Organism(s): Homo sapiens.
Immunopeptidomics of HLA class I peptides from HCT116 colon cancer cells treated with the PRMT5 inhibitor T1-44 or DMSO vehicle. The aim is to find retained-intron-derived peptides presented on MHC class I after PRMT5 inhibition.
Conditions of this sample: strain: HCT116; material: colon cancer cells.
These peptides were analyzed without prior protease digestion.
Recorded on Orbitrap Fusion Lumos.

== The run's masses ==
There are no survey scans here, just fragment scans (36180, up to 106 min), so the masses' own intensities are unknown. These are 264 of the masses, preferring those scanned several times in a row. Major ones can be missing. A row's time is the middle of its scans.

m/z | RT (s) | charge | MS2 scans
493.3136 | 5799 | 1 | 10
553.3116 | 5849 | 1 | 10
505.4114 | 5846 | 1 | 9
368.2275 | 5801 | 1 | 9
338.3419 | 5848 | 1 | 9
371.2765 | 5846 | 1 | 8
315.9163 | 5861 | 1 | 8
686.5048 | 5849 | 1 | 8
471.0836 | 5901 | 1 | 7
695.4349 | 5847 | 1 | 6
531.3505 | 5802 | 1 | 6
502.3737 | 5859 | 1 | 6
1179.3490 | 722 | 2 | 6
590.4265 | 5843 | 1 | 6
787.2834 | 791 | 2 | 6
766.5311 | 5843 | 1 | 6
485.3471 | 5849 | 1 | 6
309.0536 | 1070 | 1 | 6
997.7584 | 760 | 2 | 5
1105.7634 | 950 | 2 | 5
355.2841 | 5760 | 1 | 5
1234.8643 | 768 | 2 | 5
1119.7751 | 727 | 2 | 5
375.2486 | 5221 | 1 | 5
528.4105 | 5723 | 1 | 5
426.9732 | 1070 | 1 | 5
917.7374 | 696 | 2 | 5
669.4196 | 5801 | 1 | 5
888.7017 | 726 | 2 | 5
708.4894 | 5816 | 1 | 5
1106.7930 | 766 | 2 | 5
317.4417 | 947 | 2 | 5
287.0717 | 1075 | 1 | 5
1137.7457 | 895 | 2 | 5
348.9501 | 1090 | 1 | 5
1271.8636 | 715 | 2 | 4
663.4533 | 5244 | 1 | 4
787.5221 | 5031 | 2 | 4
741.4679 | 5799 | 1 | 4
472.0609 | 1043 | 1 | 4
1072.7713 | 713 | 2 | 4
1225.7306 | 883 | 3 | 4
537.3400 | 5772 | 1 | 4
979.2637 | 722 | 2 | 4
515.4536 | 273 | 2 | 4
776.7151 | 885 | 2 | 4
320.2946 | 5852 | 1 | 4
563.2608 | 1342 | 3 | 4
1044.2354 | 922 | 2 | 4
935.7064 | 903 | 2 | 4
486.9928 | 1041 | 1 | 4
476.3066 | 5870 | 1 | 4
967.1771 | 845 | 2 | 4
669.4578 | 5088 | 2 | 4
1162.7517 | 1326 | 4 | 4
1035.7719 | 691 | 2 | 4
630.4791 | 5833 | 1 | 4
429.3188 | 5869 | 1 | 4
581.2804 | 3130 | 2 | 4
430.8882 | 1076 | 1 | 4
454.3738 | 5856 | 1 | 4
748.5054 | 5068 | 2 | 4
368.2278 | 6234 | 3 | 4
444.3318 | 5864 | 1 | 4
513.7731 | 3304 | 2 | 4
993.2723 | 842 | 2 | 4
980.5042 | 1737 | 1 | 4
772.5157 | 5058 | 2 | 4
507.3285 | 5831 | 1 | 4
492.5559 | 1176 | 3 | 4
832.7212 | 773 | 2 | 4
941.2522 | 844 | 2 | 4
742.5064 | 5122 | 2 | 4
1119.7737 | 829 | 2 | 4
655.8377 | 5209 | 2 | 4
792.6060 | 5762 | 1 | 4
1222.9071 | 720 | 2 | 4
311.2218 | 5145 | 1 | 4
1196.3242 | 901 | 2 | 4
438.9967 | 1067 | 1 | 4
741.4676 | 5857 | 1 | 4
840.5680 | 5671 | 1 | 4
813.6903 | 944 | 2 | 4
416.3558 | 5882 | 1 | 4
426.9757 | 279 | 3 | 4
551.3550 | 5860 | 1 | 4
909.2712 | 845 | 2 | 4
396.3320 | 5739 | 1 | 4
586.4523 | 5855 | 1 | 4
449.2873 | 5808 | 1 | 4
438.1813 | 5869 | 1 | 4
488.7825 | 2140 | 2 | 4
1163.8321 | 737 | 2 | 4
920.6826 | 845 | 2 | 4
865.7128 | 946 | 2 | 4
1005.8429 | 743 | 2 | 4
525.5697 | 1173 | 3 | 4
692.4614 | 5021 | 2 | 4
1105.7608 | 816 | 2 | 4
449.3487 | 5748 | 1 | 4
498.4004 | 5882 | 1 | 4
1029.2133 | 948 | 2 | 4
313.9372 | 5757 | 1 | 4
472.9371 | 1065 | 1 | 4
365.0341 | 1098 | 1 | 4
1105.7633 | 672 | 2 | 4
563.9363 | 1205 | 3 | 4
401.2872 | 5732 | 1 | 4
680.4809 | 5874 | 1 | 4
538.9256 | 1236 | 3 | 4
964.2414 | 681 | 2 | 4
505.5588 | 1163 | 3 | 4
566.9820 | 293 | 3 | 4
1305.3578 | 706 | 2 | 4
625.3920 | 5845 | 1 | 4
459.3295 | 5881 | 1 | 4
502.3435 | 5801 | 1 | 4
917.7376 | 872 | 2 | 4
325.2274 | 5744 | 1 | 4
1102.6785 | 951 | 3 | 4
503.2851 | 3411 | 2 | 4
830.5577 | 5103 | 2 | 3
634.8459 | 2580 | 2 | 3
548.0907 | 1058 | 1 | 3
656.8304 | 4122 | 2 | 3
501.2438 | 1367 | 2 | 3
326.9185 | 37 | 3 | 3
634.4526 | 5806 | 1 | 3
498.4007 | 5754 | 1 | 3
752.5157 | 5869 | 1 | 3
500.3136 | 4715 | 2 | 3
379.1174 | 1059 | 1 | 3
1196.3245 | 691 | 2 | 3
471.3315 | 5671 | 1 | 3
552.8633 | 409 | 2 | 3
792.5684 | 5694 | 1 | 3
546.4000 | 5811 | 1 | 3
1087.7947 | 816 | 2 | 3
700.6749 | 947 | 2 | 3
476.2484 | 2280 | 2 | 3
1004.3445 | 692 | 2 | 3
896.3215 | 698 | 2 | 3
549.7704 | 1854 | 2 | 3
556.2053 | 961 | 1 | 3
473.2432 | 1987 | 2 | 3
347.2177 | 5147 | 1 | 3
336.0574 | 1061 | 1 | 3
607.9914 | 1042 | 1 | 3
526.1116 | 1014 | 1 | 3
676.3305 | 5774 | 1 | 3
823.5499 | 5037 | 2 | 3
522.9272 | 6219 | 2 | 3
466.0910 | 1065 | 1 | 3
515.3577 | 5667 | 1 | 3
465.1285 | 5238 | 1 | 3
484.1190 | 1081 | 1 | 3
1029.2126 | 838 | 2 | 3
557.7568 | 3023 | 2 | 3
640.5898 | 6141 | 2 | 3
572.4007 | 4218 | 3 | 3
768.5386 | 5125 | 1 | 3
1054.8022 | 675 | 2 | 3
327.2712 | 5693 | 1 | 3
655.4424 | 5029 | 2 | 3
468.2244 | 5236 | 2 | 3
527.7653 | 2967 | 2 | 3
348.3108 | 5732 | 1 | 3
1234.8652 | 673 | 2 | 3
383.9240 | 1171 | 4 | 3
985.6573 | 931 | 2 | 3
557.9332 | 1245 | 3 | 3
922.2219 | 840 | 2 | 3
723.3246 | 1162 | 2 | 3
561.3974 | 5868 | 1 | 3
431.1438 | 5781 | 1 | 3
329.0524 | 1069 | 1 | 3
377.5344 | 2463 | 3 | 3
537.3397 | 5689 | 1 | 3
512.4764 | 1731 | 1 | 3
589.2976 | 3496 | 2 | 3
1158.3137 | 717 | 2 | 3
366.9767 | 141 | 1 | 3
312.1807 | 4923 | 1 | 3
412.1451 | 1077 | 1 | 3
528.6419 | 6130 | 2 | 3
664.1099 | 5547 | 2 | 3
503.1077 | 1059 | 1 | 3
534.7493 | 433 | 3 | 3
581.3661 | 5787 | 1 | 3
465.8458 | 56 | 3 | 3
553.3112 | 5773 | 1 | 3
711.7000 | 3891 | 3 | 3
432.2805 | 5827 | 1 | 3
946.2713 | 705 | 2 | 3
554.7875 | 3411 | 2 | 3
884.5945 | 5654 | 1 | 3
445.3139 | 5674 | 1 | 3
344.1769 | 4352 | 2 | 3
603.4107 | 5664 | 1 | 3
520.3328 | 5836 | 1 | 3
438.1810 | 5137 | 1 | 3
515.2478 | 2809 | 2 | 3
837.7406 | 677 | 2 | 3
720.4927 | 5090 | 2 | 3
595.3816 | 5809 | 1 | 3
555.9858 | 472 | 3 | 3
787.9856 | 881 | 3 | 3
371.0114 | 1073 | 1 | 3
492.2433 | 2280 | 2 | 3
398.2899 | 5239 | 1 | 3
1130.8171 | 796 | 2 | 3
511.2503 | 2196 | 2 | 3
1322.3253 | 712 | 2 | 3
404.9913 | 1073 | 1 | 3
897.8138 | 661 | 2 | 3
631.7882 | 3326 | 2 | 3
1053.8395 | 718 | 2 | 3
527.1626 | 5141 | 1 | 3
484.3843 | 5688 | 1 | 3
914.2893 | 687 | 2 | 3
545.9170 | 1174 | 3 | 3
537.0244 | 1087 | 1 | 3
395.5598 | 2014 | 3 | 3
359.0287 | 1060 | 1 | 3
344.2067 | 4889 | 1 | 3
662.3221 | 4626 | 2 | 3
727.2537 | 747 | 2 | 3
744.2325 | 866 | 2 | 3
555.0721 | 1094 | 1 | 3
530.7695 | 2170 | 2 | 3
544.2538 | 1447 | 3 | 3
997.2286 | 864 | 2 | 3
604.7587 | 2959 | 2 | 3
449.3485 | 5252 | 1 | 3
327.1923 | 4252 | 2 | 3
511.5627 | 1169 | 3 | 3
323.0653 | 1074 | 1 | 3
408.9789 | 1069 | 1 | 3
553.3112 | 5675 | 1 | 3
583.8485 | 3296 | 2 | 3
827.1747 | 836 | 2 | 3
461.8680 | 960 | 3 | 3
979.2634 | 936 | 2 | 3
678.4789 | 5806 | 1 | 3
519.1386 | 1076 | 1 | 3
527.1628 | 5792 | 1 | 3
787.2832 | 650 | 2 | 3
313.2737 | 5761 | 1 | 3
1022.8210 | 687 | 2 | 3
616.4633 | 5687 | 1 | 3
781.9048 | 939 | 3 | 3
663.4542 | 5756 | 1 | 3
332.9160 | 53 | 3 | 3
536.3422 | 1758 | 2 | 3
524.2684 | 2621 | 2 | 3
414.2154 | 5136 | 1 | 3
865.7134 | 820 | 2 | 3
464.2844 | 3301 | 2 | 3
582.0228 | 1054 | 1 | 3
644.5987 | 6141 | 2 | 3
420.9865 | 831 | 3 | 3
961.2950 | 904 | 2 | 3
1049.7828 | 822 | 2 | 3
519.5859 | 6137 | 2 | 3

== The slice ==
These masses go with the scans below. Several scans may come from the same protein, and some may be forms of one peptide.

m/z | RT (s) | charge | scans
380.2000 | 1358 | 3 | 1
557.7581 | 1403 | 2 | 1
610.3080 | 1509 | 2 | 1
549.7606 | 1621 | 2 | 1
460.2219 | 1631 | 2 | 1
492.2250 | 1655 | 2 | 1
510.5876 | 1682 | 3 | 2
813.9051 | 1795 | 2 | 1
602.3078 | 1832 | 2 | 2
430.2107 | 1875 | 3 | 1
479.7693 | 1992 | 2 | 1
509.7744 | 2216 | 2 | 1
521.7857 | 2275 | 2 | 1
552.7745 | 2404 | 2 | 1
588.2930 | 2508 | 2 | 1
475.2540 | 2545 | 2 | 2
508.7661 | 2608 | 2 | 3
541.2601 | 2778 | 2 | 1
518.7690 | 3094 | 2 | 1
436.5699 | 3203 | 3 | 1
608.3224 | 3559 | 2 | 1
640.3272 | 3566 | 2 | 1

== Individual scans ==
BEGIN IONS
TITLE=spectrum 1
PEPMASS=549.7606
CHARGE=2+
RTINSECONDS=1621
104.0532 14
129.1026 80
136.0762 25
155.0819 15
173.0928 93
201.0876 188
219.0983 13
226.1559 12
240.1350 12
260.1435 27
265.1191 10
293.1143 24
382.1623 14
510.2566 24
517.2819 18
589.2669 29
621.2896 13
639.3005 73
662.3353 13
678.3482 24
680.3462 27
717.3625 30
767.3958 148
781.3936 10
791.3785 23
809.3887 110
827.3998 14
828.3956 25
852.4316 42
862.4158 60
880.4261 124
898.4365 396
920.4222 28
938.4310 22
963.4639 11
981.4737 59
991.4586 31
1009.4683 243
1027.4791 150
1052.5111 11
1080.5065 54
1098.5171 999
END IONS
Peaks accounted for:
m/z 219.0983: y2
m/z 382.1623: y3
m/z 510.2566: y4
m/z 639.3005: y5
m/z 767.3958: y6
m/z 898.4365: y7
m/z 1027.4791: y8
m/z 201.0876: b2
m/z 589.2669: b5
m/z 717.3625: b6
m/z 880.4261: b7
m/z 1009.4683: b8
m/z 621.2896: y5-H2O
m/z 862.4158: b7-H2O
m/z 991.4586: b8-H2O
m/z 173.0928: a2
m/z 852.4316: a7
m/z 981.4737: a8
m/z 1098.5171: p
m/z 260.1435: internal MK
m/z 265.1191: internal YE-CO
m/z 293.1143: internal YE
m/z 517.2819: internal MKEK
m/z 104.0532: Imm-M
m/z 136.0762: Imm-Y
What it could be:
* AEMKEKYEA 0.99

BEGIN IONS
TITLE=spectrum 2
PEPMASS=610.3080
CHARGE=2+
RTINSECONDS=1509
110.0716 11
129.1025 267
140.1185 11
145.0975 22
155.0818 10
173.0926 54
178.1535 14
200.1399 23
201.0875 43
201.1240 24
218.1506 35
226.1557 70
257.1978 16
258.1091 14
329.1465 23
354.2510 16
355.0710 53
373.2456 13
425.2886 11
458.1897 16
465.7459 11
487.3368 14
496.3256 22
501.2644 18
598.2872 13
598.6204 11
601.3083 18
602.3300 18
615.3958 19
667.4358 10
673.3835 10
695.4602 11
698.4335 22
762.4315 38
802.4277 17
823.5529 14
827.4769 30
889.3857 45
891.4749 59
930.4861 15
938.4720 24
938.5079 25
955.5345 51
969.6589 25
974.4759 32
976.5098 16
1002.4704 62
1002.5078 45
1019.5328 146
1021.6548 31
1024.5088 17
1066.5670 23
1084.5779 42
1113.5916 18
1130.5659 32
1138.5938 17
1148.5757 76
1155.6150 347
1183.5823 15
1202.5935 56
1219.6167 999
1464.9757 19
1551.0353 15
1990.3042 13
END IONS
Peaks accounted for:
m/z 218.1506: y2
m/z 487.3368: y4
m/z 615.3958: y5
m/z 762.4315: y6
m/z 891.4749: y7
m/z 1019.5328: y8
m/z 1148.5757: y9
m/z 201.0875: b2
m/z 329.1465: b3
m/z 458.1897: b4
m/z 889.3857: b7
m/z 1002.4704: b8
m/z 1130.5659: b9
m/z 200.1399: y2-H2O
m/z 201.1240: y2-NH3
m/z 698.4335: y6-CH4SO
m/z 827.4769: y7-CH4SO
m/z 955.5345: y8-CH4SO
m/z 1002.5078: y8-NH3
m/z 501.2644: y8-H2O²⁺
m/z 1084.5779: y9-CH4SO
m/z 938.4720: b8-CH4SO
m/z 1066.5670: b9-CH4SO
m/z 173.0926: a2
m/z 974.4759: a8
m/z 601.3083: p-H2O²⁺
m/z 1219.6167: p
What it could be:
* AEQEM[+15.9949]QRIKA 0.99

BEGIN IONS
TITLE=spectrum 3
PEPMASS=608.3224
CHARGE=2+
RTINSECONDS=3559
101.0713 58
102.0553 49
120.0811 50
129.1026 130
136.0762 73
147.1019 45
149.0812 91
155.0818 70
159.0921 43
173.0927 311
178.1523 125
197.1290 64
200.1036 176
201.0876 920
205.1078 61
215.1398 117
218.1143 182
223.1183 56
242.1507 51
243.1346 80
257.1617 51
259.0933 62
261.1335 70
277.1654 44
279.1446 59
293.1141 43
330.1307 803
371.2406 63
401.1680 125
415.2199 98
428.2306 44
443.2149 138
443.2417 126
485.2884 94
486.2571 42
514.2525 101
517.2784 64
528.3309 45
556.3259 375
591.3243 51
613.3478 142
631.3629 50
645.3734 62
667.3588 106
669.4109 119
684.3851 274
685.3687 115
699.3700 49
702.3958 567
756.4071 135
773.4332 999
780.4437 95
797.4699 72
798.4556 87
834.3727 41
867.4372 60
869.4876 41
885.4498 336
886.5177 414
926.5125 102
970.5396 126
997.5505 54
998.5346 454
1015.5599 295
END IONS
Peaks accounted for:
m/z 218.1143: y2
m/z 517.2784: y4
m/z 645.3734: y5
m/z 702.3958: y6
m/z 773.4332: y7
m/z 886.5177: y8
m/z 1015.5599: y9
m/z 201.0876: b2
m/z 330.1307: b3
m/z 443.2149: b4
m/z 514.2525: b5
m/z 699.3700: b7
m/z 885.4498: b8
m/z 998.5346: b9
m/z 200.1036: y2-H2O
m/z 685.3687: y6-NH3
m/z 756.4071: y7-NH3
m/z 869.4876: y8-NH3
m/z 997.5505: y9-H2O
m/z 867.4372: b8-H2O
m/z 173.0927: a2
m/z 415.2199: a4
m/z 486.2571: a5
m/z 970.5396: a9
m/z 215.1398: internal EI-CO
m/z 242.1507: internal LQ
m/z 243.1346: internal EI
m/z 257.1617: internal AGK
m/z 259.0933: internal EE
m/z 428.2306: internal WLQ
m/z 443.2417: internal AGKW
m/z 485.2884: internal GKWL
m/z 556.3259: internal KWLQ
m/z 101.0713: Imm-Q
m/z 102.0553: Imm-E
m/z 159.0921: Imm-W
What it could be:
* AEEIAGKWLQA 0.99

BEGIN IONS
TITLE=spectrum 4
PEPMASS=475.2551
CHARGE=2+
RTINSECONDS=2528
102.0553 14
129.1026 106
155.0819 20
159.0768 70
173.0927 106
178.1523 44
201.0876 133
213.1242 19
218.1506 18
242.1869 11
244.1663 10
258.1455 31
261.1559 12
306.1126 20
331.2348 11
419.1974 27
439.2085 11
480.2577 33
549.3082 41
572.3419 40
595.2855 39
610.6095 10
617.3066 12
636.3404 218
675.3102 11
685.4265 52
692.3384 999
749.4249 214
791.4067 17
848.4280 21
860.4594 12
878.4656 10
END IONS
Peaks accounted for:
m/z 218.1506: y2
m/z 331.2348: y3
m/z 549.3082: y5
m/z 636.3404: y6
m/z 749.4249: y7
m/z 878.4656: y8
m/z 201.0876: b2
m/z 860.4594: b8
m/z 572.3419: y6-CH4SO
m/z 685.4265: y7-CH4SO
m/z 173.0927: a2
m/z 306.1126: internal SAM[+15.9949]
m/z 419.1974: internal ISAM[+15.9949]
m/z 102.0553: Imm-E
What it could be:
* AEISAM[+15.9949]LKA 0.99

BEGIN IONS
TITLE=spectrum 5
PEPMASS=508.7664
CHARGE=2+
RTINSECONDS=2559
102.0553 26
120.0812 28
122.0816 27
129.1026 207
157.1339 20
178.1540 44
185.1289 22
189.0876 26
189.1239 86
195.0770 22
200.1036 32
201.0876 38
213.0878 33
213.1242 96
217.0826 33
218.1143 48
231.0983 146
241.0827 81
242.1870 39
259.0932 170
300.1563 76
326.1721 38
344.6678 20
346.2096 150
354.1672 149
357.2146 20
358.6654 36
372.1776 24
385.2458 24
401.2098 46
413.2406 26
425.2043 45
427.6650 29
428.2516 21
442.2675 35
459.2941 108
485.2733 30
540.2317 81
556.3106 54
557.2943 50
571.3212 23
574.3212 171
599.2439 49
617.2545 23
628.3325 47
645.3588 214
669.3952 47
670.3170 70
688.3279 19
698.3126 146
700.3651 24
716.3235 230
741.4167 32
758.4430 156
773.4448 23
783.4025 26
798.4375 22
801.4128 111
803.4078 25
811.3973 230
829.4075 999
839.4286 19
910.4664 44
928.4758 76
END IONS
Peaks accounted for:
m/z 218.1143: y2
m/z 346.2096: y3
m/z 459.2941: y4
m/z 574.3212: y5
m/z 645.3588: y6
m/z 758.4430: y7
m/z 259.0932: b2
m/z 372.1776: b3
m/z 200.1036: y2-H2O
m/z 201.0876: y2-NH3
m/z 442.2675: y4-NH3
m/z 556.3106: y5-H2O
m/z 557.2943: y5-NH3
m/z 628.3325: y6-NH3
m/z 741.4167: y7-NH3
m/z 241.0827: b2-H2O
m/z 354.1672: b3-H2O
m/z 425.2043: b4-H2O
m/z 540.2317: b5-H2O
m/z 102.0553: a1
m/z 231.0983: a2
m/z 300.1563: internal LAD
m/z 357.2146: internal DIK
m/z 413.2406: internal LADI
m/z 428.2516: internal ADIK
m/z 485.2733: internal DIKQ
What it could be:
* EELADIKQA 0.99

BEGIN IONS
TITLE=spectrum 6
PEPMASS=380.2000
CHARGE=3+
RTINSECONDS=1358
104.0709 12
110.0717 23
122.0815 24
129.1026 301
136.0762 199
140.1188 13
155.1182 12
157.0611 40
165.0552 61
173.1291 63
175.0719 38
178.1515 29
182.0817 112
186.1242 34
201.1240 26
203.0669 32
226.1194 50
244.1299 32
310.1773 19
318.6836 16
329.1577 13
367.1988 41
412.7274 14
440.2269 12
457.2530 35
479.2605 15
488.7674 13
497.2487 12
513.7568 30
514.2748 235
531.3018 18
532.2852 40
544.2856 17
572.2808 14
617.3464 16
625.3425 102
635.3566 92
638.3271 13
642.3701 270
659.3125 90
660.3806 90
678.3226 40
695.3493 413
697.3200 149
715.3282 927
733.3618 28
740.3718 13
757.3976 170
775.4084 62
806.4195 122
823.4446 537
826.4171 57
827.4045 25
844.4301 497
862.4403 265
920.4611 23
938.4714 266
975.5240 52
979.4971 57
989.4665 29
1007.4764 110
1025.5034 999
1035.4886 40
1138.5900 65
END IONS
Peaks accounted for:
m/z 182.0817: y1
m/z 310.1773: y2
m/z 367.1988: y3
m/z 638.3271: y5
m/z 695.3493: y6
m/z 823.4446: y7
m/z 938.4714: y8
m/z 1025.5034: y9
m/z 201.1240: b2
m/z 479.2605: b9²⁺
m/z 678.3226: y6-NH3
m/z 806.4195: y7-NH3
m/z 920.4611: y8-H2O
m/z 173.1291: a2
m/z 1138.5900: p
m/z 175.0719: internal SD-CO
m/z 186.1242: internal KG
m/z 203.0669: internal SD
m/z 244.1299: internal DK
m/z 329.1577: internal GRD
m/z 457.2530: internal DKGR
m/z 136.0762: Imm-Y
What it could be:
* LSDKGRDGKY 0.99

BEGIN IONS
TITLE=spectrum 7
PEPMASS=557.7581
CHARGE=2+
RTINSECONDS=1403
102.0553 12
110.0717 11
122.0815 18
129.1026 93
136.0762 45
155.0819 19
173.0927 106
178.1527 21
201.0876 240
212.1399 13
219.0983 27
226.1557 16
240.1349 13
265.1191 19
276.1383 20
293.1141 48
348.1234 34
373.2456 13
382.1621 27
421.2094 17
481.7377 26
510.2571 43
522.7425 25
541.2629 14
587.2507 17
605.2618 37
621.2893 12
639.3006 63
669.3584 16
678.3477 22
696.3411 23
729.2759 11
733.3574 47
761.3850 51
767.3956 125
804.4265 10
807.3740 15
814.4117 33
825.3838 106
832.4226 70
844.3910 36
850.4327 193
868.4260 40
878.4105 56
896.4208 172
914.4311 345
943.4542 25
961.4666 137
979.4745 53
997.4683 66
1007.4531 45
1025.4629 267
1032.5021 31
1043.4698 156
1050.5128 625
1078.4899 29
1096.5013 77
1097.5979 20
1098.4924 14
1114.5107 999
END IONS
Compared with scan 1, the neutral mass is about 16.00 Da heavier. The peaks in common include scan 1's b2, y2, y3, y4, y5 and y6. Moved by the same mass: scan 1's b5 to 605.2618, b6 to 733.3574, b7 to 896.4208, b8 to 1025.4629, y7 to 914.4311.
Peaks accounted for:
m/z 219.0983: y2
m/z 382.1621: y3
m/z 510.2571: y4
m/z 639.3006: y5
m/z 767.3956: y6
m/z 914.4311: y7
m/z 1043.4698: y8
m/z 201.0876: b2
m/z 348.1234: b3
m/z 605.2618: b5
m/z 733.3574: b6
m/z 896.4208: b7
m/z 1025.4629: b8
m/z 621.2893: y5-H2O
m/z 850.4327: y7-CH4SO
m/z 979.4745: y8-CH4SO
m/z 541.2629: b5-CH4SO
m/z 587.2507: b5-H2O
m/z 669.3584: b6-CH4SO
m/z 832.4226: b7-CH4SO
m/z 878.4105: b7-H2O
m/z 961.4666: b8-CH4SO
m/z 1007.4531: b8-H2O
m/z 173.0927: a2
m/z 868.4260: a7
m/z 997.4683: a8
m/z 1114.5107: p
m/z 421.2094: internal EKY
m/z 102.0553: Imm-E
m/z 136.0762: Imm-Y
What it could be:
* AEM[+15.9949]KEKYEA 0.99

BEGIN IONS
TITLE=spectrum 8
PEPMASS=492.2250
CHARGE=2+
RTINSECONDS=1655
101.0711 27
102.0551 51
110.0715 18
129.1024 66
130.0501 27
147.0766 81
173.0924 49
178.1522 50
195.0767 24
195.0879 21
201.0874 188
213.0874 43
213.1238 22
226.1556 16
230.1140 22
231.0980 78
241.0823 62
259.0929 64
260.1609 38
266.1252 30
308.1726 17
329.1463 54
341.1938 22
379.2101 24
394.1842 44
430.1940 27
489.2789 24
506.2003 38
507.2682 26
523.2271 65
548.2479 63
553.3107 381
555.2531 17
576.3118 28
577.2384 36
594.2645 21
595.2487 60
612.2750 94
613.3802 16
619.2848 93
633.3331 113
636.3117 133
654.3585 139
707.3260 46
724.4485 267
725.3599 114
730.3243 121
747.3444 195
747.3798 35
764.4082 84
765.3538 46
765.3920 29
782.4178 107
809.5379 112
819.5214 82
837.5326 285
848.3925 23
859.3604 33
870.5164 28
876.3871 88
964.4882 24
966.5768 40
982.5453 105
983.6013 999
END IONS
Peaks accounted for:
m/z 555.2531: y5
m/z 612.2750: y6
m/z 725.3599: y7
m/z 259.0929: b2
m/z 765.3538: b7
m/z 201.0874: y2-H2O
m/z 329.1463: y3-H2O
m/z 594.2645: y6-H2O
m/z 595.2487: y6-NH3
m/z 241.0823: b2-H2O
m/z 548.2479: b5-H2O
m/z 619.2848: b6-H2O
m/z 747.3444: b7-H2O
m/z 876.3871: b8-H2O
m/z 102.0551: a1
m/z 231.0980: a2
m/z 266.1252: internal GHA
m/z 308.1726: internal IGH
m/z 379.2101: internal IGHA
m/z 394.1842: internal GHAQ
m/z 101.0711: Imm-Q
m/z 110.0715: Imm-H
What it could be:
* EEIGHAQEA 0.99

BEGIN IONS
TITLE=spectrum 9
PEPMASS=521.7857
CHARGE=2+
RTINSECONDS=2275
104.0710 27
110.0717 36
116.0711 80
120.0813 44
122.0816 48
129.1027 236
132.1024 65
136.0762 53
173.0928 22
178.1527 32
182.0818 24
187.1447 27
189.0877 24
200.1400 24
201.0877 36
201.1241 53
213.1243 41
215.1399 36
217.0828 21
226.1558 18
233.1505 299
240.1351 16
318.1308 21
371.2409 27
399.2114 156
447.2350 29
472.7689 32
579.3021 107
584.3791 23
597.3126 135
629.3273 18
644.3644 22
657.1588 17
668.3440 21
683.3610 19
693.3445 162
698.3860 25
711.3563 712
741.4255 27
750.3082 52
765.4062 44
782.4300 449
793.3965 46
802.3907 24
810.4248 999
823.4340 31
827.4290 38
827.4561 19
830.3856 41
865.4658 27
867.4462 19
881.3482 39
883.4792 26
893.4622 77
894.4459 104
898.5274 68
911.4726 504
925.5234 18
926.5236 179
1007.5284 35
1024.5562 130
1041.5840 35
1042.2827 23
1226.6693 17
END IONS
Peaks accounted for:
m/z 132.1024: y1
m/z 233.1505: y2
m/z 644.3644: y6
m/z 399.2114: b3
m/z 597.3126: b5
m/z 711.3563: b6
m/z 810.4248: b7
m/z 911.4726: b8
m/z 215.1399: y2-H2O
m/z 579.3021: b5-H2O
m/z 693.3445: b6-H2O
m/z 793.3965: b7-NH3
m/z 893.4622: b8-H2O
m/z 894.4459: b8-NH3
m/z 447.2350: b8-H2O²⁺
m/z 683.3610: a6
m/z 782.4300: a7
m/z 883.4792: a8
m/z 201.1241: internal VT
What it could be:
* RNQPTNVTL 0.99

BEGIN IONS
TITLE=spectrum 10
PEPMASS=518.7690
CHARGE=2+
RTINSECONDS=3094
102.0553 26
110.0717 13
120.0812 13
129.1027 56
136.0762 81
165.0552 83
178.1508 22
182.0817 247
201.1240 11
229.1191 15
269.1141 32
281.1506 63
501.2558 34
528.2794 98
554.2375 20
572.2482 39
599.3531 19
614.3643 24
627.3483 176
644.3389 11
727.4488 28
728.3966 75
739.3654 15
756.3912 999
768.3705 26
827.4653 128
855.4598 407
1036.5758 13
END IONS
Peaks accounted for:
m/z 182.0817: y1
m/z 281.1506: y2
m/z 528.2794: b4
m/z 627.3483: b5
m/z 756.3912: b6
m/z 855.4598: b7
m/z 739.3654: b6-NH3
m/z 599.3531: a5
m/z 728.3966: a6
m/z 827.4653: a7
m/z 201.1240: internal EV-CO
m/z 229.1191: internal EV
m/z 102.0553: Imm-E
m/z 136.0762: Imm-Y
What it could be:
* REIEVEVY 0.99

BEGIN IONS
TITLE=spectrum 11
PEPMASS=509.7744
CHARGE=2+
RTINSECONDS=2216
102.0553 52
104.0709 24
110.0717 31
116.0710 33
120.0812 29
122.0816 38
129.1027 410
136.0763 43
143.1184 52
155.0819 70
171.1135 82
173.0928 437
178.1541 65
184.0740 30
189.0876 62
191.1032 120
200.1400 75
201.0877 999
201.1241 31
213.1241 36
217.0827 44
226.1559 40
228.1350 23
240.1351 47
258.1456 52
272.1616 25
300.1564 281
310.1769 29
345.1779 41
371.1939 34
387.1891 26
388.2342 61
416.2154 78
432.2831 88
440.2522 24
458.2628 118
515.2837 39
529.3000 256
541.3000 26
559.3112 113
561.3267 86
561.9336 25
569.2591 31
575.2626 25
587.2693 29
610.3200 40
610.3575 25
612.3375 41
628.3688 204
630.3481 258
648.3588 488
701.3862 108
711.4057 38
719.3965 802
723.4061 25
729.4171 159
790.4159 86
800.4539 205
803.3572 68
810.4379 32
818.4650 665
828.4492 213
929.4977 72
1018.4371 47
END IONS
Peaks accounted for:
m/z 191.1032: y2
m/z 432.2831: y4
m/z 561.3267: y5
m/z 648.3588: y6
m/z 719.3965: y7
m/z 818.4650: y8
m/z 201.0877: b2
m/z 300.1564: b3
m/z 371.1939: b4
m/z 587.2693: b6
m/z 828.4492: b8
m/z 929.4977: b9
m/z 630.3481: y6-H2O
m/z 701.3862: y7-H2O
m/z 800.4539: y8-H2O
m/z 569.2591: b6-H2O
m/z 810.4379: b8-H2O
m/z 173.0928: a2
m/z 272.1616: a3
m/z 143.1184: internal VA-CO
m/z 171.1135: internal VA
m/z 189.0876: internal SE-CO
m/z 217.0827: internal SE
m/z 240.1351: internal EK-H2O
m/z 258.1456: internal EK
m/z 345.1779: internal SEK
m/z 387.1891: internal EVAS
m/z 416.2154: internal ASEK
m/z 458.2628: internal SEKL
m/z 102.0553: Imm-E
What it could be:
* AEVASEKLTA 0.99

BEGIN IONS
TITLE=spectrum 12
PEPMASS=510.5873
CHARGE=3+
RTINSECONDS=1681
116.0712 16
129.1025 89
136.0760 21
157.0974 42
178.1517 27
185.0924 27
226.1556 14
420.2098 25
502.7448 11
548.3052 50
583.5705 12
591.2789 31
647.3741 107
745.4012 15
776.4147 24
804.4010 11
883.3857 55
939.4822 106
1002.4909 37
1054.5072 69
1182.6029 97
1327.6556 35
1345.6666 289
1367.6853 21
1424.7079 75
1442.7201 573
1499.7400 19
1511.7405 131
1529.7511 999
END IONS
Peaks accounted for:
m/z 420.2098: y4
m/z 548.3052: y5
m/z 647.3741: y6
m/z 776.4147: y7
m/z 939.4822: y8
m/z 1054.5072: y9
m/z 1182.6029: y10
m/z 1345.6666: y11
m/z 1442.7201: y12
m/z 185.0924: b2
m/z 591.2789: b5
m/z 883.3857: b7
m/z 1367.6853: b11
m/z 1424.7079: b12
m/z 1327.6556: y11-H2O
m/z 157.0974: a2
m/z 1529.7511: p
m/z 136.0760: Imm-Y
What it could be:
* SPYKDYEVKKEGS 0.99

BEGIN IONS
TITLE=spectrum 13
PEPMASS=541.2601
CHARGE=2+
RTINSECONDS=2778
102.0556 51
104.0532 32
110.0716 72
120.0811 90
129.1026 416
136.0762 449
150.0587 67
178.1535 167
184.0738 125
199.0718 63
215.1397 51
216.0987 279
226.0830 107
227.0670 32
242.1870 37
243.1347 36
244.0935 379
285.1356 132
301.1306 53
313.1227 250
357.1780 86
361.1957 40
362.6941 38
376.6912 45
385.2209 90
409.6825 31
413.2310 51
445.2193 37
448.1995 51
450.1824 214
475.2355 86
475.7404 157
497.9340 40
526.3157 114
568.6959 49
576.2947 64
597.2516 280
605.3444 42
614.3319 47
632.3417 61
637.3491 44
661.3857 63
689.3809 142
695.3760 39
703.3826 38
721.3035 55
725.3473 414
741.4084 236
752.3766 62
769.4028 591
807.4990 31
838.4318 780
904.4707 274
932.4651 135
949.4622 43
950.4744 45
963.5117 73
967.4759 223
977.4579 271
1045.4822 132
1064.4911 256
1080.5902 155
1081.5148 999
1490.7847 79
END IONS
Peaks accounted for:
m/z 150.0587: y1
m/z 313.1227: y2
m/z 450.1824: y3
m/z 597.2516: y4
m/z 725.3473: y5
m/z 838.4318: y6
m/z 967.4759: y7
m/z 244.0935: b2
m/z 357.1780: b3
m/z 632.3417: b5
m/z 769.4028: b6
m/z 932.4651: b7
m/z 949.4622: y7-H2O
m/z 475.2355: y7-H2O²⁺
m/z 226.0830: b2-H2O
m/z 227.0670: b2-NH3
m/z 614.3319: b5-H2O
m/z 752.3766: b6-NH3
m/z 376.6912: b6-NH3²⁺
m/z 216.0987: a2
m/z 741.4084: a6
m/z 904.4707: a7
m/z 1081.5148: p
m/z 215.1397: internal EL-CO
m/z 242.1870: internal LK
m/z 243.1347: internal EL
m/z 285.1356: internal FH
m/z 301.1306: internal HY
m/z 413.2310: internal KFH
m/z 448.1995: internal FHY
m/z 526.3157: internal LKFH
m/z 576.2947: internal KFHY
m/z 102.0556: Imm-E
m/z 104.0532: Imm-M
m/z 110.0716: Imm-H
m/z 120.0811: Imm-F
m/z 136.0762: Imm-Y
What it could be:
* NELKFHYM 0.99

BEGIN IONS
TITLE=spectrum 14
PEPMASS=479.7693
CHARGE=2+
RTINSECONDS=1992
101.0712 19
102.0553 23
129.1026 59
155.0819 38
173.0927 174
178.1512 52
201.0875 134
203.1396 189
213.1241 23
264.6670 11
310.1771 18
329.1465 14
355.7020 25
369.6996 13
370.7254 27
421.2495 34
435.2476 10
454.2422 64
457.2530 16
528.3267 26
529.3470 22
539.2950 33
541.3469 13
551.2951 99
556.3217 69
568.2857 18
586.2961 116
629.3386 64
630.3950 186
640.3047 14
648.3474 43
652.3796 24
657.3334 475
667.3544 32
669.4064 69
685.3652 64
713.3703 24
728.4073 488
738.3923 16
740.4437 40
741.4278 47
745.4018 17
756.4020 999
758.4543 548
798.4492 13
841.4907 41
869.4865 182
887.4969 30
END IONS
Peaks accounted for:
m/z 203.1396: y2
m/z 529.3470: y5
m/z 630.3950: y6
m/z 758.4543: y7
m/z 887.4969: y8
m/z 201.0875: b2
m/z 329.1465: b3
m/z 586.2961: b5
m/z 657.3334: b6
m/z 756.4020: b7
m/z 869.4865: b8
m/z 435.2476: b8²⁺
m/z 740.4437: y7-H2O
m/z 741.4278: y7-NH3
m/z 370.7254: y7-H2O²⁺
m/z 568.2857: b5-H2O
m/z 640.3047: b6-NH3
m/z 738.3923: b7-H2O
m/z 369.6996: b7-H2O²⁺
m/z 173.0927: a2
m/z 629.3386: a6
m/z 728.4073: a7
m/z 841.4907: a8
m/z 457.2530: internal QTRA
m/z 101.0712: Imm-Q
m/z 102.0553: Imm-E
What it could be:
* AEQTRAVLA 0.99

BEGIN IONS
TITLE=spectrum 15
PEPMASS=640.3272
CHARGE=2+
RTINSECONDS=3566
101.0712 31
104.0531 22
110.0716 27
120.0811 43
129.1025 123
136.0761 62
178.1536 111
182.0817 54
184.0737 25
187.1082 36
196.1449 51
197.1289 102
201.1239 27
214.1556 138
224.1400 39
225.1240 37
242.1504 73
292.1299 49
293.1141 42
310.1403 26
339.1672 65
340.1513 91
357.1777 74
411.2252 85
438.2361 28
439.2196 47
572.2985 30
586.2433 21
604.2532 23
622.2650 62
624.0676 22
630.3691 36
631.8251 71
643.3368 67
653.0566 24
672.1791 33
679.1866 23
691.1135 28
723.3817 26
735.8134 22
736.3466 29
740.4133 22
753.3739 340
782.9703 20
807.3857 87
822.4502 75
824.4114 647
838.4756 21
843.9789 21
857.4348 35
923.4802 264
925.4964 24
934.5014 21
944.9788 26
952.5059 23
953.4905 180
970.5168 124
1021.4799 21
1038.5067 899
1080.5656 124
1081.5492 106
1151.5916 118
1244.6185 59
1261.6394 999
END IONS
Peaks accounted for:
m/z 182.0817: y1
m/z 310.1403: y2
m/z 753.3739: y6
m/z 824.4114: y7
m/z 923.4802: y8
m/z 1038.5067: y9
m/z 1151.5916: y10
m/z 242.1504: b2
m/z 357.1777: b3
m/z 740.4133: b7
m/z 970.5168: b9
m/z 292.1299: y2-H2O
m/z 293.1141: y2-NH3
m/z 736.3466: y6-NH3
m/z 807.3857: y7-NH3
m/z 1021.4799: y9-NH3
m/z 224.1400: b2-H2O
m/z 225.1240: b2-NH3
m/z 339.1672: b3-H2O
m/z 340.1513: b3-NH3
m/z 438.2361: b4-H2O
m/z 439.2196: b4-NH3
m/z 723.3817: b7-NH3
m/z 822.4502: b8-NH3
m/z 952.5059: b9-H2O
m/z 953.4905: b9-NH3
m/z 1080.5656: b10-H2O
m/z 1081.5492: b10-NH3
m/z 101.0712: a1
m/z 214.1556: a2
m/z 104.0531: Imm-M
m/z 136.0761: Imm-Y
What it could be:
* QLDVAGRVMQY 0.99

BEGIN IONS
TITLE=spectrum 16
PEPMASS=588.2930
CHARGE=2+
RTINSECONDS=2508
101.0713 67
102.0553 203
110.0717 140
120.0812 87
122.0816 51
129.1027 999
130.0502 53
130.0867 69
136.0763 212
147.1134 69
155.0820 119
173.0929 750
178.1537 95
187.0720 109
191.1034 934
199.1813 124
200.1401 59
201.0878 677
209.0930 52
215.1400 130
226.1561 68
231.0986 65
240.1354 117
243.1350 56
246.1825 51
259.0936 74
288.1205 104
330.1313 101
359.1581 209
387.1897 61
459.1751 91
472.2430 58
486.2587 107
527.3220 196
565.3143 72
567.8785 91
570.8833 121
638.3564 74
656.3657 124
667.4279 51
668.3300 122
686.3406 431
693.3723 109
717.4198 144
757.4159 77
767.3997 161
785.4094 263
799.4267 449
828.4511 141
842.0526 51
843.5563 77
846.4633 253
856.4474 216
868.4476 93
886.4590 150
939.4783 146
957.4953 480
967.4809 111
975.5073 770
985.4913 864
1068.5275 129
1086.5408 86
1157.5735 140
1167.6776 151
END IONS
Peaks accounted for:
m/z 191.1034: y2
m/z 717.4198: y7
m/z 846.4633: y8
m/z 975.5073: y9
m/z 201.0878: b2
m/z 330.1313: b3
m/z 459.1751: b4
m/z 686.3406: b6
m/z 799.4267: b7
m/z 856.4474: b8
m/z 985.4913: b9
m/z 1086.5408: b10
m/z 359.1581: y4-H2O
m/z 472.2430: y5-H2O
m/z 828.4511: y8-H2O
m/z 957.4953: y9-H2O
m/z 668.3300: b6-H2O
m/z 967.4809: b9-H2O
m/z 1068.5275: b10-H2O
m/z 173.0929: a2
m/z 187.0720: internal GE
m/z 231.0986: internal ET
m/z 259.0936: internal EE
m/z 288.1205: internal GET
m/z 387.1897: internal EEK
m/z 486.2587: internal EEKV
m/z 102.0553: Imm-E
What it could be:
* AEEEKVLGETA 0.99

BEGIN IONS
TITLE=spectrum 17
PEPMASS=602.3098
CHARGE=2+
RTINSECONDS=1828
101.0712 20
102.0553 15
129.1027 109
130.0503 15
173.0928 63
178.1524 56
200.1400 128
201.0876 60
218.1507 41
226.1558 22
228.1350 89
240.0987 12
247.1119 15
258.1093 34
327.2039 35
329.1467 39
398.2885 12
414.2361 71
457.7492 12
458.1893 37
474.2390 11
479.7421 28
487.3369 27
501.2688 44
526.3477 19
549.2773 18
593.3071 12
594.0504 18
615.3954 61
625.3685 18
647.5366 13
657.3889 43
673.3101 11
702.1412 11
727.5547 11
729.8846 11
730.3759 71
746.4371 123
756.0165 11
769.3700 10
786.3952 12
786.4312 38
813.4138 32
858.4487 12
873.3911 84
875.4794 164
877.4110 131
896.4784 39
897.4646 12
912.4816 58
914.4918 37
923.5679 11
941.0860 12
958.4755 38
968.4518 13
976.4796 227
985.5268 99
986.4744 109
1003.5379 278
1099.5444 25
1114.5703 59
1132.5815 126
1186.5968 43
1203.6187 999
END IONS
Compared with scan 2, this peptide measures about 16.00 Da lighter. Shared peaks include that scan's b2, b3, b4, y2, y4 and y5. Moved by the same mass: scan 2's b7 to 873.3911, b8 to 986.4744, b9 to 1114.5703, y6 to 746.4371, y7 to 875.4794.
Peaks accounted for:
m/z 218.1507: y2
m/z 487.3369: y4
m/z 615.3954: y5
m/z 746.4371: y6
m/z 875.4794: y7
m/z 1003.5379: y8
m/z 1132.5815: y9
m/z 201.0876: b2
m/z 329.1467: b3
m/z 458.1893: b4
m/z 873.3911: b7
m/z 986.4744: b8
m/z 1114.5703: b9
m/z 200.1400: y2-H2O
m/z 858.4487: y7-NH3
m/z 985.5268: y8-H2O
m/z 549.2773: b9-NH3²⁺
m/z 173.0928: a2
m/z 958.4755: a8
m/z 593.3071: p-H2O²⁺
m/z 1203.6187: p
m/z 398.2885: internal RIK
m/z 526.3477: internal QRIK
m/z 101.0712: Imm-Q
m/z 102.0553: Imm-E
What it could be:
* AEQEMQRIKA 0.99

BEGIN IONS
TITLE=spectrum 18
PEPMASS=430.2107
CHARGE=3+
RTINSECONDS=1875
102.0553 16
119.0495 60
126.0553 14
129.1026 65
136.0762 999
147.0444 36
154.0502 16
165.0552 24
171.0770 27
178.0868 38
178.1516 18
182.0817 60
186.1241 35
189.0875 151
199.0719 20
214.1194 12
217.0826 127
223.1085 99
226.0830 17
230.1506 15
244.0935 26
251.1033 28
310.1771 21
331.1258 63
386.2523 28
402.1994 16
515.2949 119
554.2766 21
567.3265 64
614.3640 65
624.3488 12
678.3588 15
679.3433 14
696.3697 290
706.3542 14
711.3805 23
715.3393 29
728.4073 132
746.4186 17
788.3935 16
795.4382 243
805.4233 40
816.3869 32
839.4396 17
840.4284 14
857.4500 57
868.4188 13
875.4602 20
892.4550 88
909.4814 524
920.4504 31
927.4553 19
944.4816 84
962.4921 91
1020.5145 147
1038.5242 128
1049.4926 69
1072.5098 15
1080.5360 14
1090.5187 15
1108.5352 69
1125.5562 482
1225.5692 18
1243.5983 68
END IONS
Peaks accounted for:
m/z 182.0817: y1
m/z 310.1771: y2
m/z 567.3265: y4
m/z 696.3697: y5
m/z 795.4382: y6
m/z 909.4814: y7
m/z 1038.5242: y8
m/z 1125.5562: y9
m/z 251.1033: b2
m/z 554.2766: b9²⁺
m/z 678.3588: y5-H2O
m/z 679.3433: y5-NH3
m/z 892.4550: y7-NH3
m/z 1020.5145: y8-H2O
m/z 1108.5352: y9-NH3
m/z 1090.5187: b9-NH3
m/z 223.1085: a2
m/z 186.1241: internal NV-CO
m/z 189.0875: internal SE-CO
m/z 199.0719: internal SE-H2O
m/z 214.1194: internal NV
m/z 217.0826: internal SE
m/z 226.0830: internal EN-H2O
m/z 230.1506: internal TK
m/z 244.0935: internal EN
m/z 331.1258: internal SEN
m/z 386.2523: internal RTK
m/z 515.2949: internal ERTK
m/z 102.0553: Imm-E
m/z 136.0762: Imm-Y
What it could be:
* YSENVERTKY 0.99

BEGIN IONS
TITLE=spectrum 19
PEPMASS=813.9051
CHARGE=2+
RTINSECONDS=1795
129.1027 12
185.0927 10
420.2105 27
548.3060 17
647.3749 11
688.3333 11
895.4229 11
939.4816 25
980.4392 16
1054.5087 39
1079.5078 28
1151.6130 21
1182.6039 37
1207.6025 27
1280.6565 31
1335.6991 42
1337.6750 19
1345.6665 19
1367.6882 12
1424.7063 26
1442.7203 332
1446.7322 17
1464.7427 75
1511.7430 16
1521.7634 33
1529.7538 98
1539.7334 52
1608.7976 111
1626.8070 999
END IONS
Against scan 12, this peptide measures about 97.06 Da heavier. Recurring here: scan 12's y4, y5, y6, y8, y9, y10, y11 and y12. Moved by the same mass: scan 12's b5 to 688.3333 (b6 here), b7 to 980.4392 (b8 here), b11 to 1464.7427 (b12 here), b12 to 1521.7634 (b13 here).
Peaks accounted for:
m/z 420.2105: y4
m/z 548.3060: y5
m/z 647.3749: y6
m/z 939.4816: y8
m/z 1054.5087: y9
m/z 1182.6039: y10
m/z 1345.6665: y11
m/z 1442.7203: y12
m/z 1529.7538: y13
m/z 185.0927: b2
m/z 688.3333: b6
m/z 980.4392: b8
m/z 1079.5078: b9
m/z 1207.6025: b10
m/z 1335.6991: b11
m/z 1464.7427: b12
m/z 1521.7634: b13
m/z 1424.7063: y12-H2O
m/z 1511.7430: y13-H2O
m/z 1446.7322: b12-H2O
m/z 1626.8070: p
What it could be:
* PSPYKDYEVKKEGS 0.99

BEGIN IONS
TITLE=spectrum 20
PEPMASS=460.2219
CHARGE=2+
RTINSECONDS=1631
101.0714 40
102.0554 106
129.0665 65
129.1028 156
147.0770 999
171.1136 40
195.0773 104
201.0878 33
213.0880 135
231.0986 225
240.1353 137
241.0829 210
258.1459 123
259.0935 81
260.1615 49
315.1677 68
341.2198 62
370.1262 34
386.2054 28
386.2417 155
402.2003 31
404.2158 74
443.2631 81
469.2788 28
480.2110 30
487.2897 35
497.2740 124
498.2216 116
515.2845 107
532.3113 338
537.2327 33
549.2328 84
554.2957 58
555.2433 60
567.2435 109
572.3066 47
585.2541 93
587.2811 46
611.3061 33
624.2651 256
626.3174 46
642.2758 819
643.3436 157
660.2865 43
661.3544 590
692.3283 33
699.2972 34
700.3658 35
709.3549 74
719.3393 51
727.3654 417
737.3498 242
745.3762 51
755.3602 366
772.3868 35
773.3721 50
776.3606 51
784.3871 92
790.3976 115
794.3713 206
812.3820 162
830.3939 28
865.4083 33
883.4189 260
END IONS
Peaks accounted for:
m/z 147.0770: y2
m/z 260.1615: y3
m/z 404.2158: y5
m/z 532.3113: y6
m/z 661.3544: y7
m/z 790.3976: y8
m/z 259.0935: b2
m/z 660.2865: b6
m/z 773.3721: b7
m/z 830.3939: b8
m/z 129.0665: y2-H2O
m/z 386.2054: y5-H2O
m/z 515.2845: y6-NH3
m/z 258.1459: y6-NH3²⁺
m/z 643.3436: y7-H2O
m/z 772.3868: y8-H2O
m/z 241.0829: b2-H2O
m/z 370.1262: b3-H2O
m/z 498.2216: b4-H2O
m/z 585.2541: b5-H2O
m/z 642.2758: b6-H2O
m/z 755.3602: b7-H2O
m/z 812.3820: b8-H2O
m/z 102.0554: a1
m/z 231.0986: a2
m/z 745.3762: a7
m/z 171.1136: internal GL
m/z 315.1677: internal SGLG
m/z 386.2417: internal KSGL
m/z 402.2003: internal EKSG
What it could be:
* EEEKSGLGA 0.50
* EEEKSGLQ 0.45
The evidence is split between these peptides.

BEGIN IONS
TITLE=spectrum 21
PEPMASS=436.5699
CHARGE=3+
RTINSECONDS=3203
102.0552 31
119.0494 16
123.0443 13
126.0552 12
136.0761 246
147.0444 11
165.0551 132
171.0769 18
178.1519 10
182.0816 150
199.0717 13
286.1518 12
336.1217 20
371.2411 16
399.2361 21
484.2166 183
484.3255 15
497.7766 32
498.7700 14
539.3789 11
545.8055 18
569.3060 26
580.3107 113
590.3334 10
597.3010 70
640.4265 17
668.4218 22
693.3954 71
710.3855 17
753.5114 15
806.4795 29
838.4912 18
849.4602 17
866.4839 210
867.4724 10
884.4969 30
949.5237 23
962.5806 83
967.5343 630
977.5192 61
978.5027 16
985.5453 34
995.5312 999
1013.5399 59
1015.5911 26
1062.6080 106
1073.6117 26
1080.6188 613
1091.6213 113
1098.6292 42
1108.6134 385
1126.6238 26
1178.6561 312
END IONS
Peaks accounted for:
m/z 182.0816: y1
m/z 580.3107: y4
m/z 693.3954: y5
m/z 806.4795: y6
m/z 962.5806: y7
m/z 1091.6213: y8
m/z 1178.6561: y9
m/z 884.4969: b7
m/z 1013.5399: b8
m/z 1126.6238: b9
m/z 1073.6117: y8-H2O
m/z 199.0717: b2-H2O
m/z 484.2166: b4-H2O
m/z 597.3010: b5-H2O
m/z 710.3855: b6-H2O
m/z 866.4839: b7-H2O
m/z 867.4724: b7-NH3
m/z 995.5312: b8-H2O
m/z 1108.6134: b9-H2O
m/z 102.0552: a1
m/z 985.5453: a8
m/z 1098.6292: a9
m/z 286.1518: internal ER
m/z 399.2361: internal ERL
m/z 539.3789: internal RLLR
m/z 136.0761: Imm-Y
What it could be:
* ESERLLRELY 0.99

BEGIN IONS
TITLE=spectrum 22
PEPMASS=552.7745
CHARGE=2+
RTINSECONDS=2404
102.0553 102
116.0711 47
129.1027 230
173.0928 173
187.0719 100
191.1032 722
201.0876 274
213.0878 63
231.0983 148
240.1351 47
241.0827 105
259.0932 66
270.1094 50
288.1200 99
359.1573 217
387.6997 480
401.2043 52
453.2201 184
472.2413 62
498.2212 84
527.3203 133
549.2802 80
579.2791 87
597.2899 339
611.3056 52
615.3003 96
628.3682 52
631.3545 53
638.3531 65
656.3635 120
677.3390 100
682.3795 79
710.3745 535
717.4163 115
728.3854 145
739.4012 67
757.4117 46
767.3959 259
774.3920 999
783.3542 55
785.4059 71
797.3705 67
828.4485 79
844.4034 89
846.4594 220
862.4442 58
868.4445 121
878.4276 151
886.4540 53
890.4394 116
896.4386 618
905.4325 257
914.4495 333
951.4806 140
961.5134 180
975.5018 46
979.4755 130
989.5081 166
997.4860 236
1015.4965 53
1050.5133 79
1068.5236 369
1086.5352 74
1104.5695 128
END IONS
Compared with scan 16, this peptide measures about 71.04 Da lighter. The peaks in common include that scan's y2, y7, y8 and y9. Shifted by that mass: scan 16's b3 to 259.0932 (b2 here), b6 to 615.3003 (b5 here), b7 to 728.3854 (b6 here), b8 to 785.4059 (b7 here), b9 to 914.4495 (b8 here).
Peaks accounted for:
m/z 191.1032: y2
m/z 717.4163: y7
m/z 846.4594: y8
m/z 975.5018: y9
m/z 259.0932: b2
m/z 615.3003: b5
m/z 728.3854: b6
m/z 785.4059: b7
m/z 914.4495: b8
m/z 1015.4965: b9
m/z 173.0928: y2-H2O
m/z 359.1573: y4-H2O
m/z 472.2413: y5-H2O
m/z 828.4485: y8-H2O
m/z 241.0827: b2-H2O
m/z 498.2212: b4-H2O
m/z 597.2899: b5-H2O
m/z 710.3745: b6-H2O
m/z 767.3959: b7-H2O
m/z 896.4386: b8-H2O
m/z 997.4860: b9-H2O
m/z 102.0553: a1
m/z 231.0983: a2
m/z 757.4117: a7
m/z 886.4540: a8
m/z 187.0719: internal GE
m/z 270.1094: internal GET-H2O
m/z 288.1200: internal GET
m/z 401.2043: internal LGET
What it could be:
* EEEKVLGETA 0.99
Looks chimeric with: AEMPQNYRP/2 at m/z 553.26, with y1 116.0711, b2 201.0876, y4 549.2802, y5 677.3390, y6 774.3920, y7 905.4325

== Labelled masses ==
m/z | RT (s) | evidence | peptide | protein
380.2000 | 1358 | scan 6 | LSDKGRDGKY | FNDC3B
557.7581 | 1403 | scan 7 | AEM[+15.9949]KEKYEA | MYCBP
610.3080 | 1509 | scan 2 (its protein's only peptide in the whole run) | AEQEM[+15.9949]QRIKA | NF2 (rests on one peptide)
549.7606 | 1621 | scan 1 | AEMKEKYEA | MYCBP
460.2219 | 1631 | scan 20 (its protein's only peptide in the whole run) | EEEKSGLGA (uncertain) | ZNG1E (or a close relative), if the peptide is right (rests on one peptide)
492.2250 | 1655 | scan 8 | EEIGHAQEA | UBR2
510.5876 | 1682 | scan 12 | SPYKDYEVKKEGS | GPRC5A
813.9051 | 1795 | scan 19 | PSPYKDYEVKKEGS | GPRC5A
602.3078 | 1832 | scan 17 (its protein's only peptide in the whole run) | AEQEMQRIKA | NF2 (rests on one peptide)
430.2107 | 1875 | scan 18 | YSENVERTKY | TANC2
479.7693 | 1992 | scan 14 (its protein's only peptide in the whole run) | AEQTRAVLA | NT5DC3 (rests on one peptide)
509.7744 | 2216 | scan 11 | AEVASEKLTA | AKAP12
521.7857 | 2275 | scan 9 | RNQPTNVTL | POP1
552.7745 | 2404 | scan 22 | EEEKVLGETA | AKAP12
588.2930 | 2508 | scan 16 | AEEEKVLGETA | AKAP12
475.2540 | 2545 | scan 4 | AEISAM[+15.9949]LKA | POP1
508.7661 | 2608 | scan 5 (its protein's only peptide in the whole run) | EELADIKQA | DNAJC9 (rests on one peptide)
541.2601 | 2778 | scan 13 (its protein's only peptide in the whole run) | NELKFHYM | TRAPPC2L (rests on one peptide)
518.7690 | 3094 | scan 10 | REIEVEVY | SLC26A6
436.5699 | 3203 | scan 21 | ESERLLRELY | ASNS
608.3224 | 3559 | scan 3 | AEEIAGKWLQA | UBR2
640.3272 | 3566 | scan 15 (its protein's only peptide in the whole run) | QLDVAGRVMQY | PACS1 (rests on one peptide)

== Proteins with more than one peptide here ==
- Scans 3 and 8: 2 peptides of E3 ubiquitin-protein ligase UBR2 (UBR2, Q8IWV8). These scans cover residues 21-31 and 1735-1743 of its 1755 residues.
- Scans 4 and 9: 2 peptides of Ribonucleases P/MRP protein subunit POP1 (POP1, Q99575). These scans cover residues 14-22 and 113-121 of its 1024 residues.
- Scans 11, 16 and 22: 3 peptides of A-kinase anchor protein 12 (AKAP12, Q02952). These scans cover residues 343-352 and 1425-1435 of its 1782 residues.
- Scans 12 and 19: 2 peptides of Retinoic acid-induced protein 3 (GPRC5A, Q8NFJ5). These scans cover residues 344-357 of its 357 residues.